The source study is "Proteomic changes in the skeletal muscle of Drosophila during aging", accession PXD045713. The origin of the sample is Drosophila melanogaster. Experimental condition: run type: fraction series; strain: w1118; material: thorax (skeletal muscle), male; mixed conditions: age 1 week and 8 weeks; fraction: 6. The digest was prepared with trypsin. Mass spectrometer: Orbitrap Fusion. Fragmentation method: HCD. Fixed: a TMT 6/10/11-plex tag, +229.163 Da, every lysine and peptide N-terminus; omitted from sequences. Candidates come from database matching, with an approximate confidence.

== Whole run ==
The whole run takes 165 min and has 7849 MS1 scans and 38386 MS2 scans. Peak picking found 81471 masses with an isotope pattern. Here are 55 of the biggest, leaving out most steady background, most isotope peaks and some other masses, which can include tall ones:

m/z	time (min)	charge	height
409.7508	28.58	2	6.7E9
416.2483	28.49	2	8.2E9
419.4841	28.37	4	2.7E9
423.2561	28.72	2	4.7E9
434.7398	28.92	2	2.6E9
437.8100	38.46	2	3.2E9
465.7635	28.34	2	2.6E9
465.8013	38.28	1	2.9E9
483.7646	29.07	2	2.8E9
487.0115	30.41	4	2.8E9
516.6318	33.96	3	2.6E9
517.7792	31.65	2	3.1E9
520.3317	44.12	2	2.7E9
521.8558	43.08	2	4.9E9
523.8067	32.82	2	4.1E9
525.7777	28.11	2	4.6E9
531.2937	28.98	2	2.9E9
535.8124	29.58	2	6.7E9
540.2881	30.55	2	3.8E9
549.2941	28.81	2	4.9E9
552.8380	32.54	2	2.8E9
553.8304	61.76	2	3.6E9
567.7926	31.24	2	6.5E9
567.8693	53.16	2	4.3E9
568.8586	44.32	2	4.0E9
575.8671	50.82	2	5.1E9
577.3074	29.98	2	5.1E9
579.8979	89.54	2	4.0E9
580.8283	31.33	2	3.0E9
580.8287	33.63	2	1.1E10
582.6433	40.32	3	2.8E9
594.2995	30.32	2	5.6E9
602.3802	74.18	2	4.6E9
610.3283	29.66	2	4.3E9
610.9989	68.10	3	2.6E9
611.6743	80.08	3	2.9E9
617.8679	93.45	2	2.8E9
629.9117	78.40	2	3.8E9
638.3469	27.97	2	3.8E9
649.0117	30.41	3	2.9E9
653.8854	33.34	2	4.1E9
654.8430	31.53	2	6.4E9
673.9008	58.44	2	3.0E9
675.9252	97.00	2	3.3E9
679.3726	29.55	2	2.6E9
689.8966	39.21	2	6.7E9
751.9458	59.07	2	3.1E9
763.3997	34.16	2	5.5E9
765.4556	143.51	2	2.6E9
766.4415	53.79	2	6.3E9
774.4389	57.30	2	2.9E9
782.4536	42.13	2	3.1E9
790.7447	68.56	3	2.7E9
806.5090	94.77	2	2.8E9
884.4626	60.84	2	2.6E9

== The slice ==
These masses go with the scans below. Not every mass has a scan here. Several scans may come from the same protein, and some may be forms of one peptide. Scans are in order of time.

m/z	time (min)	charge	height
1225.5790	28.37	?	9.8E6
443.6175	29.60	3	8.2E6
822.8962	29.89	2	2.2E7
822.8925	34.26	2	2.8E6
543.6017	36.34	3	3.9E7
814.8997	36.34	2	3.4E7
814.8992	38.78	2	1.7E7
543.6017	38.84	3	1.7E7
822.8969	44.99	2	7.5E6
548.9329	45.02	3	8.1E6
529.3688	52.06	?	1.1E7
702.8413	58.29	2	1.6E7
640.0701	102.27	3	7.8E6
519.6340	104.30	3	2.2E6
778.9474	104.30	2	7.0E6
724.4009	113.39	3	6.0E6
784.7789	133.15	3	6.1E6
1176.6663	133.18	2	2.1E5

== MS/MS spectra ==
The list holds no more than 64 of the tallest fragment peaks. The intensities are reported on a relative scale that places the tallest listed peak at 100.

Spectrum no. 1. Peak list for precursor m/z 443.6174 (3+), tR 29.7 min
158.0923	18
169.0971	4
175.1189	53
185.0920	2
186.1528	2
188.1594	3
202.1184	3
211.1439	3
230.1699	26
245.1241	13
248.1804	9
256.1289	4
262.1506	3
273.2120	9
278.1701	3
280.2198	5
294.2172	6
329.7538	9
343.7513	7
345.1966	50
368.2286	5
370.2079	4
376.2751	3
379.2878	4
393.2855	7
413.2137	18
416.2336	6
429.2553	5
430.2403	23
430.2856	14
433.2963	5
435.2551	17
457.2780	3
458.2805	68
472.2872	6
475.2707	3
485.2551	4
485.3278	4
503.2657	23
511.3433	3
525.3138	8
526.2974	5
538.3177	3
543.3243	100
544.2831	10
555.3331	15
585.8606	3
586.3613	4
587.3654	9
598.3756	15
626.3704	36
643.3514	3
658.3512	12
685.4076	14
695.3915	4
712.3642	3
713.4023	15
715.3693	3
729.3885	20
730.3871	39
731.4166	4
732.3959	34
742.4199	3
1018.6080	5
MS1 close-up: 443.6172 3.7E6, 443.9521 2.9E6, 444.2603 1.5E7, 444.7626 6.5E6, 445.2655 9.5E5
Assigned peaks: y1 +R (175.1189); y5 (544.2831); y6 +V (643.3514); y7 +V (742.4199); b1 2+ +K (294.2172); b2 2+ +V (343.7513); b3 2+ +V (393.2855); b5 2+ +PS (485.3278); y1-NH3 (158.0923); b4-NH3 2+ (433.2963); intact tag (230.1699)
Best match: KVVPSANR
Match confidence: high
Source protein: Large ribosomal subunit protein uL2 (RpL8, Q9V3G1)

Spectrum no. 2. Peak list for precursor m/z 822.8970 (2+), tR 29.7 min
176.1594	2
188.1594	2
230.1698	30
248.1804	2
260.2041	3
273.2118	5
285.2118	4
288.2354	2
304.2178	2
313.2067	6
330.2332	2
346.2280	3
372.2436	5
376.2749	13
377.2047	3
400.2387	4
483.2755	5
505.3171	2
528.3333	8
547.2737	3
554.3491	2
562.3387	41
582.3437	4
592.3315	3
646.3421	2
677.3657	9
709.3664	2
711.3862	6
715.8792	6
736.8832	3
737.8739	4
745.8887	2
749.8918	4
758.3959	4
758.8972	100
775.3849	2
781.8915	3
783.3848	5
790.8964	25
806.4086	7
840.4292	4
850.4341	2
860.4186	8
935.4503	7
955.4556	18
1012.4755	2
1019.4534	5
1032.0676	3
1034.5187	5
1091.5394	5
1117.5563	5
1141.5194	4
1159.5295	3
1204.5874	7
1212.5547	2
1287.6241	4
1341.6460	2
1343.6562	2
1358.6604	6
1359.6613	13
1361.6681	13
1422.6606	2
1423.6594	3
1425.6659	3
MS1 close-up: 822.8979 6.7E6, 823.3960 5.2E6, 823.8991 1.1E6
Assigned peaks: y1 +K (376.2749); y2 +E (505.3171); y3 +G (562.3387); y4 +D (677.3657); y5 +E (806.4086); y6 +E (935.4503); y7 +V (1034.5187); b1 +M(+15.99) (377.2047); y8-CH4SO (1117.5563); y9-CH4SO (1204.5874); b2-CH4SO (400.2387); b3-CH4SO (547.2737); b4-CH4SO (646.3421); b5-CH4SO (775.3849); b7-CH4SO (1019.4534); precursor-CH4SO 2+ (790.8964); intact tag (230.1698)
Best match: M(+15.99)SM(+15.99)VEEDGEK
Match confidence: very high
Source protein: Glycogen phosphorylase (Glyp, Q9XTL9)

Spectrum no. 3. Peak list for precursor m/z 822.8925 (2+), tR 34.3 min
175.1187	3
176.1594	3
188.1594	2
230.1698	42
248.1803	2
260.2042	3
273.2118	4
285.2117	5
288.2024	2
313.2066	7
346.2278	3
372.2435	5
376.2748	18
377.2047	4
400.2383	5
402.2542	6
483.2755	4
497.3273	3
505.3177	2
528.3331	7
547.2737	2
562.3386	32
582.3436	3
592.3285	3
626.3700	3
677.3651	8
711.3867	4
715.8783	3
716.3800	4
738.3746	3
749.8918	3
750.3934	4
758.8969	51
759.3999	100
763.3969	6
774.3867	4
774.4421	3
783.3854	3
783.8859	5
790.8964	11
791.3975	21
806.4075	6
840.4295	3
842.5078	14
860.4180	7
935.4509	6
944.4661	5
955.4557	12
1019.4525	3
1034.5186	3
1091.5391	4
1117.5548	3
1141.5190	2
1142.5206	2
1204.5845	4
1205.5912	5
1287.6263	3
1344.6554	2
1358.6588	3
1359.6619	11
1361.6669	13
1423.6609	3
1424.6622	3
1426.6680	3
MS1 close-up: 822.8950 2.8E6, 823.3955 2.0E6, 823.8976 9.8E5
Same precursor as scan 2, but 5 min later. The peaks in common include that scan's b1, y1, y2, y3, y4, y5, y6 and y7.
Assigned peaks: y1 +K (376.2748); y2 +E (505.3177); y3 +G (562.3386); y4 +D (677.3651); y5 +E (806.4075); y6 +E (935.4509); y7 +V (1034.5186); b1 +M(+15.99) (377.2047); y8-CH4SO (1117.5548); y9-CH4SO (1204.5845); b2-CH4SO (400.2383); b3-CH4SO (547.2737); b7-CH4SO (1019.4525); precursor-CH4SO 2+ (790.8964); intact tag (230.1698); precursor-CH4SO 2+ isotope (791.3975); y9-CH4SO isotope (1205.5912)
Best match: M(+15.99)SM(+15.99)VEEDGEK
Match confidence: high
Source protein: Glycogen phosphorylase (Glyp, Q9XTL9)

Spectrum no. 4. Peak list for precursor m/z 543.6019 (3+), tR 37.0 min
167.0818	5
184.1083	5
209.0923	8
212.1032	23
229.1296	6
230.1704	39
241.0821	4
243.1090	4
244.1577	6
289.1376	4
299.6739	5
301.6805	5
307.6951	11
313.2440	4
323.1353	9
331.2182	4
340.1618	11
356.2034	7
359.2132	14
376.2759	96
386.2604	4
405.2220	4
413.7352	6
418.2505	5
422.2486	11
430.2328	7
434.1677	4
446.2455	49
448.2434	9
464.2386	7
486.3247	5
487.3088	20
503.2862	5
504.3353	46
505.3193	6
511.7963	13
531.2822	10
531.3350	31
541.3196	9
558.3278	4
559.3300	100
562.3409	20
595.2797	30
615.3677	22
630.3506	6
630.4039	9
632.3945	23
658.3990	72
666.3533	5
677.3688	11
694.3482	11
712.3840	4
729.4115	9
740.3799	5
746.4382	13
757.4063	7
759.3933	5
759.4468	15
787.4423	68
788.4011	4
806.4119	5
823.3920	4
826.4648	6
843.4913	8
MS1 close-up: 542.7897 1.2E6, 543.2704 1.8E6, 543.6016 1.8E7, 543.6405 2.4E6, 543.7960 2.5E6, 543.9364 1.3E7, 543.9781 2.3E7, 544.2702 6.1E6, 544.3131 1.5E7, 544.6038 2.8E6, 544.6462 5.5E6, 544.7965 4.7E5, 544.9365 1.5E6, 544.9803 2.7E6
Relative to scan 3, this peptide measures about 15.99 Da lighter. The peaks in common include that scan's y1, y2, y3, y4 and y5.
Assigned peaks: y1 +K (376.2759); y2 +E (505.3193); y3 +G (562.3409); y4 +D (677.3688); y5 +E (806.4119); b2 +MS (448.2434); b3 +M(+15.99) (595.2797); b4 +V (694.3482); b5 +E (823.3920); y2-H2O (487.3088); y2-H2O 2+ (244.1577); y5-H2O (788.4011); b2-H2O (430.2328); b3-CH4SO (531.2822); b4-CH4SO (630.3506); b5-CH4SO (759.3933); a4 (666.3533); intact tag (230.1704)
Best match: MSM(+15.99)VEEDGEK
Match confidence: high
Lower-ranked matches: M(+15.99)SMVEEDGEK [very low]
The doubt is over which residue is modified.
Source protein: Glycogen phosphorylase (Glyp, Q9XTL9)
Probably co-isolated: ESIVEPNQQK/3 at m/z 543.98, with b2 (446.2455); y2 (504.3353); b3 (559.3300); y3 (632.3945); b4 (658.3990); y4 (746.4382); b5 (787.4423); y5 (843.4913)

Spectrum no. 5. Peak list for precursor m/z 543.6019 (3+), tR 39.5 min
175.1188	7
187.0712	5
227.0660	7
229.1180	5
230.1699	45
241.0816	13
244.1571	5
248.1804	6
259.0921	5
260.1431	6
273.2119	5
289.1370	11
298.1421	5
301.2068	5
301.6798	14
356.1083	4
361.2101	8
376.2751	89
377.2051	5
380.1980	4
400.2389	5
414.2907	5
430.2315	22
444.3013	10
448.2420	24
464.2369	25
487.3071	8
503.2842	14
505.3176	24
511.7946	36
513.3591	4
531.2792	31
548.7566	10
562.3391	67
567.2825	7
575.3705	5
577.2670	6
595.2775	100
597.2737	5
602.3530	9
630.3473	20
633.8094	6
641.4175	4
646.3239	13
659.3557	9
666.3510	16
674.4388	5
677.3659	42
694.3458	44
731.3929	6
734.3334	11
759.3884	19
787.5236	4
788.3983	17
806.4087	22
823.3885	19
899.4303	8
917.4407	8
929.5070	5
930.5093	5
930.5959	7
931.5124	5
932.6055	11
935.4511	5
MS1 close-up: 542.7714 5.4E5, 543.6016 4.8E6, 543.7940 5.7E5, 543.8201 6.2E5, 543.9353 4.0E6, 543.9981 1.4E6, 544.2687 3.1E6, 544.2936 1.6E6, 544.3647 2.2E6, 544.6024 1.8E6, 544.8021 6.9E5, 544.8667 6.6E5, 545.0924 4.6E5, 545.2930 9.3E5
The same precursor as scan 4, but 3 min later. Recurring here: scan 4's b3, b4, b5, y1, y2, y3, y4 and y5.
Assigned peaks: y1 +K (376.2751); y2 +E (505.3176); y3 +G (562.3391); y4 +D (677.3659); y5 +E (806.4087); y6 +E (935.4511); b1 +M (361.2101); b2 +S (448.2420); b3 +M(+15.99) (595.2775); b4 +V (694.3458); b5 +E (823.3885); y2-H2O (487.3071); y2-H2O 2+ (244.1571); y4-H2O (659.3557); y5-H2O (788.3983); y6-H2O (917.4407); b2-H2O (430.2315); b3-CH4SO (531.2792); b3-H2O (577.2670); b4-CH4SO (630.3473); b5-CH4SO (759.3884); a3 (567.2825); a4 (666.3510); int GE (187.0712); int VE (229.1180); int EE-H2O (241.0816); int EE (259.0921); intact tag (230.1699)
Best match: MSM(+15.99)VEEDGEK
Match confidence: high
Lower-ranked matches: M(+15.99)SMVEEDGEK [very low]
The doubt is over which residue is modified.
Source protein: Glycogen phosphorylase (Glyp, Q9XTL9)

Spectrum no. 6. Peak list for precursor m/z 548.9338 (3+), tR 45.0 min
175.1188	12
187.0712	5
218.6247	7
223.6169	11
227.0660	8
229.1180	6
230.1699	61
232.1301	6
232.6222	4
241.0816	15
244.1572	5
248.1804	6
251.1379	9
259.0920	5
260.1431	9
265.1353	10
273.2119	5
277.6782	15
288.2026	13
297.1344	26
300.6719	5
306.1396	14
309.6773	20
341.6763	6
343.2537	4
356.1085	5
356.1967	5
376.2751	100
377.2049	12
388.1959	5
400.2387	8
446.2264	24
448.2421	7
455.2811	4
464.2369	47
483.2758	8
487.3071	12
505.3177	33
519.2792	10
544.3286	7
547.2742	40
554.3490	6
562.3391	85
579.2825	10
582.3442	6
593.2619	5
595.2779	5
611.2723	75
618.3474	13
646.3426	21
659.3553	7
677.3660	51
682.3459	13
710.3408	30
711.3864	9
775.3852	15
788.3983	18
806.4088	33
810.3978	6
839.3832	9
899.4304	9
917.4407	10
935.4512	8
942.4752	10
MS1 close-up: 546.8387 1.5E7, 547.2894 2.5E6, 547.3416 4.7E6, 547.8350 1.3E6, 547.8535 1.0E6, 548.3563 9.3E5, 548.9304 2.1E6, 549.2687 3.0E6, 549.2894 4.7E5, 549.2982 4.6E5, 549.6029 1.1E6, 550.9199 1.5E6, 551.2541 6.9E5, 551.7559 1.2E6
Same neutral mass as scan 2, in a different charge state, but 15 min later. The peaks in common include that scan's b1, y1, y2, y3, y4, y5 and y6.
Assigned peaks: y1 +K (376.2751); y2 +E (505.3177); y3 +G (562.3391); y4 +D (677.3660); y5 +E (806.4088); y6 +E (935.4512); b1 +M(+15.99) (377.2049); b2 +S (464.2369); b3 +M(+15.99) (611.2723); b4 +V (710.3408); b5 +E (839.3832); y2-H2O (487.3071); y2-H2O 2+ (244.1572); y3-H2O (544.3286); y4-H2O (659.3553); y5-H2O (788.3983); y6-H2O (917.4407); b2-CH4SO (400.2387); b2-H2O (446.2264); b3-CH4SO (547.2742); b3-H2O (593.2619); b4-CH4SO (646.3426); b5-CH4SO (775.3852); a4 (682.3459); int GE (187.0712); int VE (229.1180); int EE-H2O (241.0816); int EE (259.0920); intact tag (230.1699)
Best match: M(+15.99)SM(+15.99)VEEDGEK
Match confidence: very high
Source protein: Glycogen phosphorylase (Glyp, Q9XTL9)

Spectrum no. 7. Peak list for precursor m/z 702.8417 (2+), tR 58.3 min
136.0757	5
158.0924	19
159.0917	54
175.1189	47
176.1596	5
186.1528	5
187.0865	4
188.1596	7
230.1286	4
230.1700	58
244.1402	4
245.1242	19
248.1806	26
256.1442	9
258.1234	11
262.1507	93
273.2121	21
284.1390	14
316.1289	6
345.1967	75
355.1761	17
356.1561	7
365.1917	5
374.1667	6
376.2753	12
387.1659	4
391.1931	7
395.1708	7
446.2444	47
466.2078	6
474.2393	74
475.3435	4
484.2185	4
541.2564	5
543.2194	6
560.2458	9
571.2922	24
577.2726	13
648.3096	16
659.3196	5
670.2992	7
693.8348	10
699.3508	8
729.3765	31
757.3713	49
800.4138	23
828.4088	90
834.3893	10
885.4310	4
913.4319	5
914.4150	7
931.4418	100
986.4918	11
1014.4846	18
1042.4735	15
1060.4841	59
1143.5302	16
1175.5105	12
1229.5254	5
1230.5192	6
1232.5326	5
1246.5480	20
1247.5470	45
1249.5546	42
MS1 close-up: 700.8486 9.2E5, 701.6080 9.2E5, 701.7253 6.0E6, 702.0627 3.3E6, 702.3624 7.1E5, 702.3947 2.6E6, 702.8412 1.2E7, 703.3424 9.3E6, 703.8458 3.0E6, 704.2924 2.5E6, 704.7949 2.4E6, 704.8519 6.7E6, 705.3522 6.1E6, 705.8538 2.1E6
Assigned peaks: y1 +R (175.1189); y2 +S (262.1507); y3 +E (391.1931); y4 +W (577.2726); y5 +A (648.3096); y6 +W (834.3893); y7 +P (931.4418); y8 +E (1060.4841); b1 +D (345.1967); b2 +E (474.2393); b3 +P (571.2922); b4 +W (757.3713); b5 +A (828.4088); b6 +W (1014.4846); b7 +E (1143.5302); y1-NH3 (158.0924); y2-H2O (244.1402); y2-NH3 (245.1242); y3-NH3 (374.1667); y4-NH3 (560.2458); y7-H2O (913.4319); y7-NH3 (914.4150); y8-H2O (1042.4735); a2 (446.2444); a4 (729.3765); a5 (800.4138); a6 (986.4918); precursor-H2O 2+ (693.8348); int WA-CO (230.1286); int PW-CO (256.1442); int WA (258.1234); int PW (284.1390); int WE (316.1289); int PWA (355.1761); int AWE (387.1659); int EPWA (484.2185); int PWAW (541.2564); int PWAWE (670.2992); W immonium (159.0917); intact tag (230.1700)
Best match: DEPWAWESR
Match confidence: very high
Source protein: Staphylococcal nuclease domain-containing protein 1 (Tudor-SN, Q9W0S7)

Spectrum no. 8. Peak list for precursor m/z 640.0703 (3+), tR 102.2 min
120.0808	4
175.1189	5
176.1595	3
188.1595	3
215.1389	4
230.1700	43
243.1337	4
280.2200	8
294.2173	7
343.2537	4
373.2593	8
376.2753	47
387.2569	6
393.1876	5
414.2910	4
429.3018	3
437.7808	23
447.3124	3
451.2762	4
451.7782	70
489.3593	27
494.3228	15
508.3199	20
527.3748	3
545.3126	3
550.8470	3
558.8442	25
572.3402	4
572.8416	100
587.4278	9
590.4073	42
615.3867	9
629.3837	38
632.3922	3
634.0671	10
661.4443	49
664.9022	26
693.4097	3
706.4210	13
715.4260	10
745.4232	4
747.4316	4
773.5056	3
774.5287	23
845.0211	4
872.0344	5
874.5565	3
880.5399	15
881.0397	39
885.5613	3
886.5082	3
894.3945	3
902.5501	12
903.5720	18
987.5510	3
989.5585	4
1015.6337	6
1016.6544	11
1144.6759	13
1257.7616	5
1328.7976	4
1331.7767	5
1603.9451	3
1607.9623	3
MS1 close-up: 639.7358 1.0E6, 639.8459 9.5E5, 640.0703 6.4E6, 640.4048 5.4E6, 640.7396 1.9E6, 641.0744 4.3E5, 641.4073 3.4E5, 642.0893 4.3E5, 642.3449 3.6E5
Assigned peaks: y1 +K (376.2753); y2 +L (489.3593); y3 +T (590.4073); y4 +A (661.4443); y5 +L (774.5287); y6 +E (903.5720); y7 +I (1016.6544); y9 +WE (1331.7767); b1 +K (587.4278); b1 2+ (294.2173); b2 +W (773.5056); b2 2+ (387.2569); b3 +E (902.5501); b3 2+ (451.7782); b4 +I (1015.6337); b4 2+ (508.3199); b5 +E (1144.6759); b5 2+ (572.8416); b6 +L (1257.7616); b6 2+ (629.3837); b7 +A (1328.7976); b7 2+ (664.9022); b8 2+ +T (715.4260); y6-H2O (885.5613); b8-H2O 2+ (706.4210); a3 (874.5565); precursor-H2O 3+ (634.0671); int TL (215.1389); int EI (243.1337); intact tag (230.1700)
Best match: KWEIELATLK
Match confidence: very high
Source protein: Homer, isoform E (homer, Q0E8S7)

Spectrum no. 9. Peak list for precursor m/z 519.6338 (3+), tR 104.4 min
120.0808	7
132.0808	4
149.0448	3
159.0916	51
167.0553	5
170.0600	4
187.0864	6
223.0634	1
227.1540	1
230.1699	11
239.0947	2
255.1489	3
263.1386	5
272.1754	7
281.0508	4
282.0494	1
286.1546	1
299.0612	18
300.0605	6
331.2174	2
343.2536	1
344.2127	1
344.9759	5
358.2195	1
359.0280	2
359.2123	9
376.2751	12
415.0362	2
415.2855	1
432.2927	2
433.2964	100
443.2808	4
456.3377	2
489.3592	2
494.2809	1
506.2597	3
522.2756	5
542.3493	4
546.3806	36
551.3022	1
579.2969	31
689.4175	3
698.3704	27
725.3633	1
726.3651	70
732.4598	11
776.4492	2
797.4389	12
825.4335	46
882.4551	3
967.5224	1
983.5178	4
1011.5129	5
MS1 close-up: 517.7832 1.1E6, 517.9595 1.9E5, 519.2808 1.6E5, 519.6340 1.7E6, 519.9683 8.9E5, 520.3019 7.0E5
Assigned peaks: y1 +K (376.2751); y2 +G (433.2964); y3 +I (546.3806); y4 +W (732.4598); b1 +E (359.2123); b2 +Y (522.2756); b3 +G (579.2969); b4 +F (726.3651); b5 +V (825.4335); b6 +W (1011.5129); y2-H2O (415.2855); y4-NH3 2+ (358.2195); a1 (331.2174); a2 (494.2809); a3 (551.3022); a4 (698.3704); a5 (797.4389); a6 (983.5178); int VW (286.1546); F immonium (120.0808); W immonium (159.0916); intact tag (230.1699)
Best match: EYGFVWIGK
Match confidence: very high
Source protein: Staphylococcal nuclease domain-containing protein 1 (Tudor-SN, Q9W0S7)

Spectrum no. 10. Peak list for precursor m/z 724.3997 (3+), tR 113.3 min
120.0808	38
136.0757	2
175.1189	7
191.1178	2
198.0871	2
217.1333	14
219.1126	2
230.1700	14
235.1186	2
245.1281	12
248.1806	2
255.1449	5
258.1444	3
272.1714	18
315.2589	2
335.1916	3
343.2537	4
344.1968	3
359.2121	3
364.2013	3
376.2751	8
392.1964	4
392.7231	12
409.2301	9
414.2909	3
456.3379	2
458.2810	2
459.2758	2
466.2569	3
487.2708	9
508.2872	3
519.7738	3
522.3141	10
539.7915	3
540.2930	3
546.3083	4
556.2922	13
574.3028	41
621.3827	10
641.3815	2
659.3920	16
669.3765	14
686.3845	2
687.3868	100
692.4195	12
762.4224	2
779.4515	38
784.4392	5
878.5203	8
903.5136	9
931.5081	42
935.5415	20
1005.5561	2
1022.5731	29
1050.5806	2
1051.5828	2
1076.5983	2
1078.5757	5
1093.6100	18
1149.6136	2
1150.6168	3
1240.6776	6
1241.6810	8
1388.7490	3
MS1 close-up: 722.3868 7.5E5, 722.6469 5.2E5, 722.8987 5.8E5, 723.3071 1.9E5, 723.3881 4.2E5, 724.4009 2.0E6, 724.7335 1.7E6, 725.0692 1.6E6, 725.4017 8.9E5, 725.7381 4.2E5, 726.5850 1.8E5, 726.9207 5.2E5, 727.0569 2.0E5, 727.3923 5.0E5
Assigned peaks: y1 +R (175.1189); y2 +P (272.1714); y3 +H (409.2301); y4 +I (522.3141); y5 +V (621.3827); y6 +A (692.4195); y7 +S (779.4515); y8 +V (878.5203); y9 +G (935.5415); y10 +S (1022.5731); y11 +A (1093.6100); y12 +F (1240.6776); b1 +E (359.2121); b3 +GA (487.2708); b4 +S (574.3028); b5 +L (687.3868); b6 +P (784.4392); b7 +F (931.5081); b8 +F (1078.5757); b9 +A (1149.6136); y2-NH3 (255.1449); y7-NH3 (762.4224); b4-H2O (556.2922); b5-H2O (669.3765); a3 (459.2758); a4 (546.3083); a5 (659.3920); a7 (903.5136); a8 (1050.5806); int FA-CO (191.1178); int PF-CO (217.1333); int FA (219.1126); int HP (235.1186); int PF (245.1281); int VSA (258.1444); int PFF (392.1964); F immonium (120.0808); intact tag (230.1700); a8 isotope (1051.5828); b9 isotope (1150.6168); y12 isotope (1241.6810)
Best match: EGASLPFFASGVSAVIHPR
Match confidence: very high
Source protein: Oxygen-dependent coproporphyrinogen-III oxidase (Coprox, Q9V3D2)

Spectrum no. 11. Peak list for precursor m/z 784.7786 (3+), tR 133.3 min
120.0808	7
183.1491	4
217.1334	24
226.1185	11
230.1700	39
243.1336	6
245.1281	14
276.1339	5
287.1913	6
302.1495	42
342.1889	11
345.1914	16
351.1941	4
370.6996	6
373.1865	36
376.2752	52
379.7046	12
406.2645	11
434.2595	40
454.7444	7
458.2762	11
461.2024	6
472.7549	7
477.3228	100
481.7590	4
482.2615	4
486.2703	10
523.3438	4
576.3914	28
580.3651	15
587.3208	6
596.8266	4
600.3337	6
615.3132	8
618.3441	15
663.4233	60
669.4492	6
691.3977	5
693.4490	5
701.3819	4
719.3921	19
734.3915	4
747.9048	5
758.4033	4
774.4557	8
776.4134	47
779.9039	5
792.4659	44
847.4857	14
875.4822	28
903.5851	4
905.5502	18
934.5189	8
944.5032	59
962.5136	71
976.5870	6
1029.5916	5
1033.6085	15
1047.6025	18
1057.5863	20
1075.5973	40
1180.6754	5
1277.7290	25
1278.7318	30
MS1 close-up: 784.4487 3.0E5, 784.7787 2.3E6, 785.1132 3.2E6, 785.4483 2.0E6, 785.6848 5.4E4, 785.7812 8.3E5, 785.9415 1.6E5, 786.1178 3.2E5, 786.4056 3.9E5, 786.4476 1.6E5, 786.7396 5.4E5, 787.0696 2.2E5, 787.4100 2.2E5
Assigned peaks: y1 +K (376.2752); y2 +T (477.3228); y3 +V (576.3914); y4 +S (663.4233); y5 +E (792.4659); y6 +L (905.5502); y7 +A (976.5870); y8 +G (1033.6085); y9 +F (1180.6754); y10 +P (1277.7290); b1 +G (287.1913); b2 +F (434.2595); b4 +PS (618.3441); b5 +T (719.3921); b6 +G (776.4134); b7 +V (875.4822); b8 +S (962.5136); b9 +I (1075.5973); y5-H2O (774.4557); b4-H2O (600.3337); b5-H2O (701.3819); b6-H2O (758.4033); b8-H2O (944.5032); b9-H2O (1057.5863); a2 (406.2645); a5 (691.3977); a7 (847.4857); a8 (934.5189); a9 (1047.6025); int FP-CO (217.1334); int LE (243.1336); int FP (245.1281); int FGA (276.1339); int PFG (302.1495); int PFGA (373.1865); int PFGAL (486.2703); int PFGALE (615.3132); F immonium (120.0808); intact tag (230.1700); y10 isotope (1278.7318)
Best match: GFPSTGVSIPFGALESVTK
Match confidence: very high
Source protein: Probable cytochrome P450 6d5 (Cyp6d5, Q9VFP1)

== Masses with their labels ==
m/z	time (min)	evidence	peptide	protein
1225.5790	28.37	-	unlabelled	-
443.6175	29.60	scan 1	KVVPSANR	RpL8
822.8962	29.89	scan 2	M(+15.99)SM(+15.99)VEEDGEK	Glyp
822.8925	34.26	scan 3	M(+15.99)SM(+15.99)VEEDGEK	Glyp
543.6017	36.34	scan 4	MSM(+15.99)VEEDGEK (site uncertain)	Glyp
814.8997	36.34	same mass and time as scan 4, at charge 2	MSM(+15.99)VEEDGEK (site uncertain)	Glyp
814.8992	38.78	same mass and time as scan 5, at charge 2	MSM(+15.99)VEEDGEK (site uncertain)	Glyp
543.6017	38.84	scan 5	MSM(+15.99)VEEDGEK (site uncertain)	Glyp
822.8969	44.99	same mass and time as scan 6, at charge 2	M(+15.99)SM(+15.99)VEEDGEK	Glyp
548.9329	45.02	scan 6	M(+15.99)SM(+15.99)VEEDGEK	Glyp
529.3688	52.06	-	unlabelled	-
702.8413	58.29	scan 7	DEPWAWESR	Tudor-SN
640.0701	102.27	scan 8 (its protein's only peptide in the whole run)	KWEIELATLK	homer (rests on one peptide)
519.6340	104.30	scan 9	EYGFVWIGK	Tudor-SN
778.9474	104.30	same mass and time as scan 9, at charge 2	EYGFVWIGK	Tudor-SN
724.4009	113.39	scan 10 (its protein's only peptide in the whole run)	EGASLPFFASGVSAVIHPR	Coprox (rests on one peptide)
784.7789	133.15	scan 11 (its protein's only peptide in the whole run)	GFPSTGVSIPFGALESVTK	Cyp6d5 (rests on one peptide)
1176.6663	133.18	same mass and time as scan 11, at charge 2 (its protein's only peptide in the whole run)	GFPSTGVSIPFGALESVTK	Cyp6d5 (rests on one peptide)

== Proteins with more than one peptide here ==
- Scans 7 and 9: 2 peptides of Staphylococcal nuclease domain-containing protein 1 (Tudor-SN, Q9W0S7). These scans cover residues 76-84 and 109-117 of its 926 residues.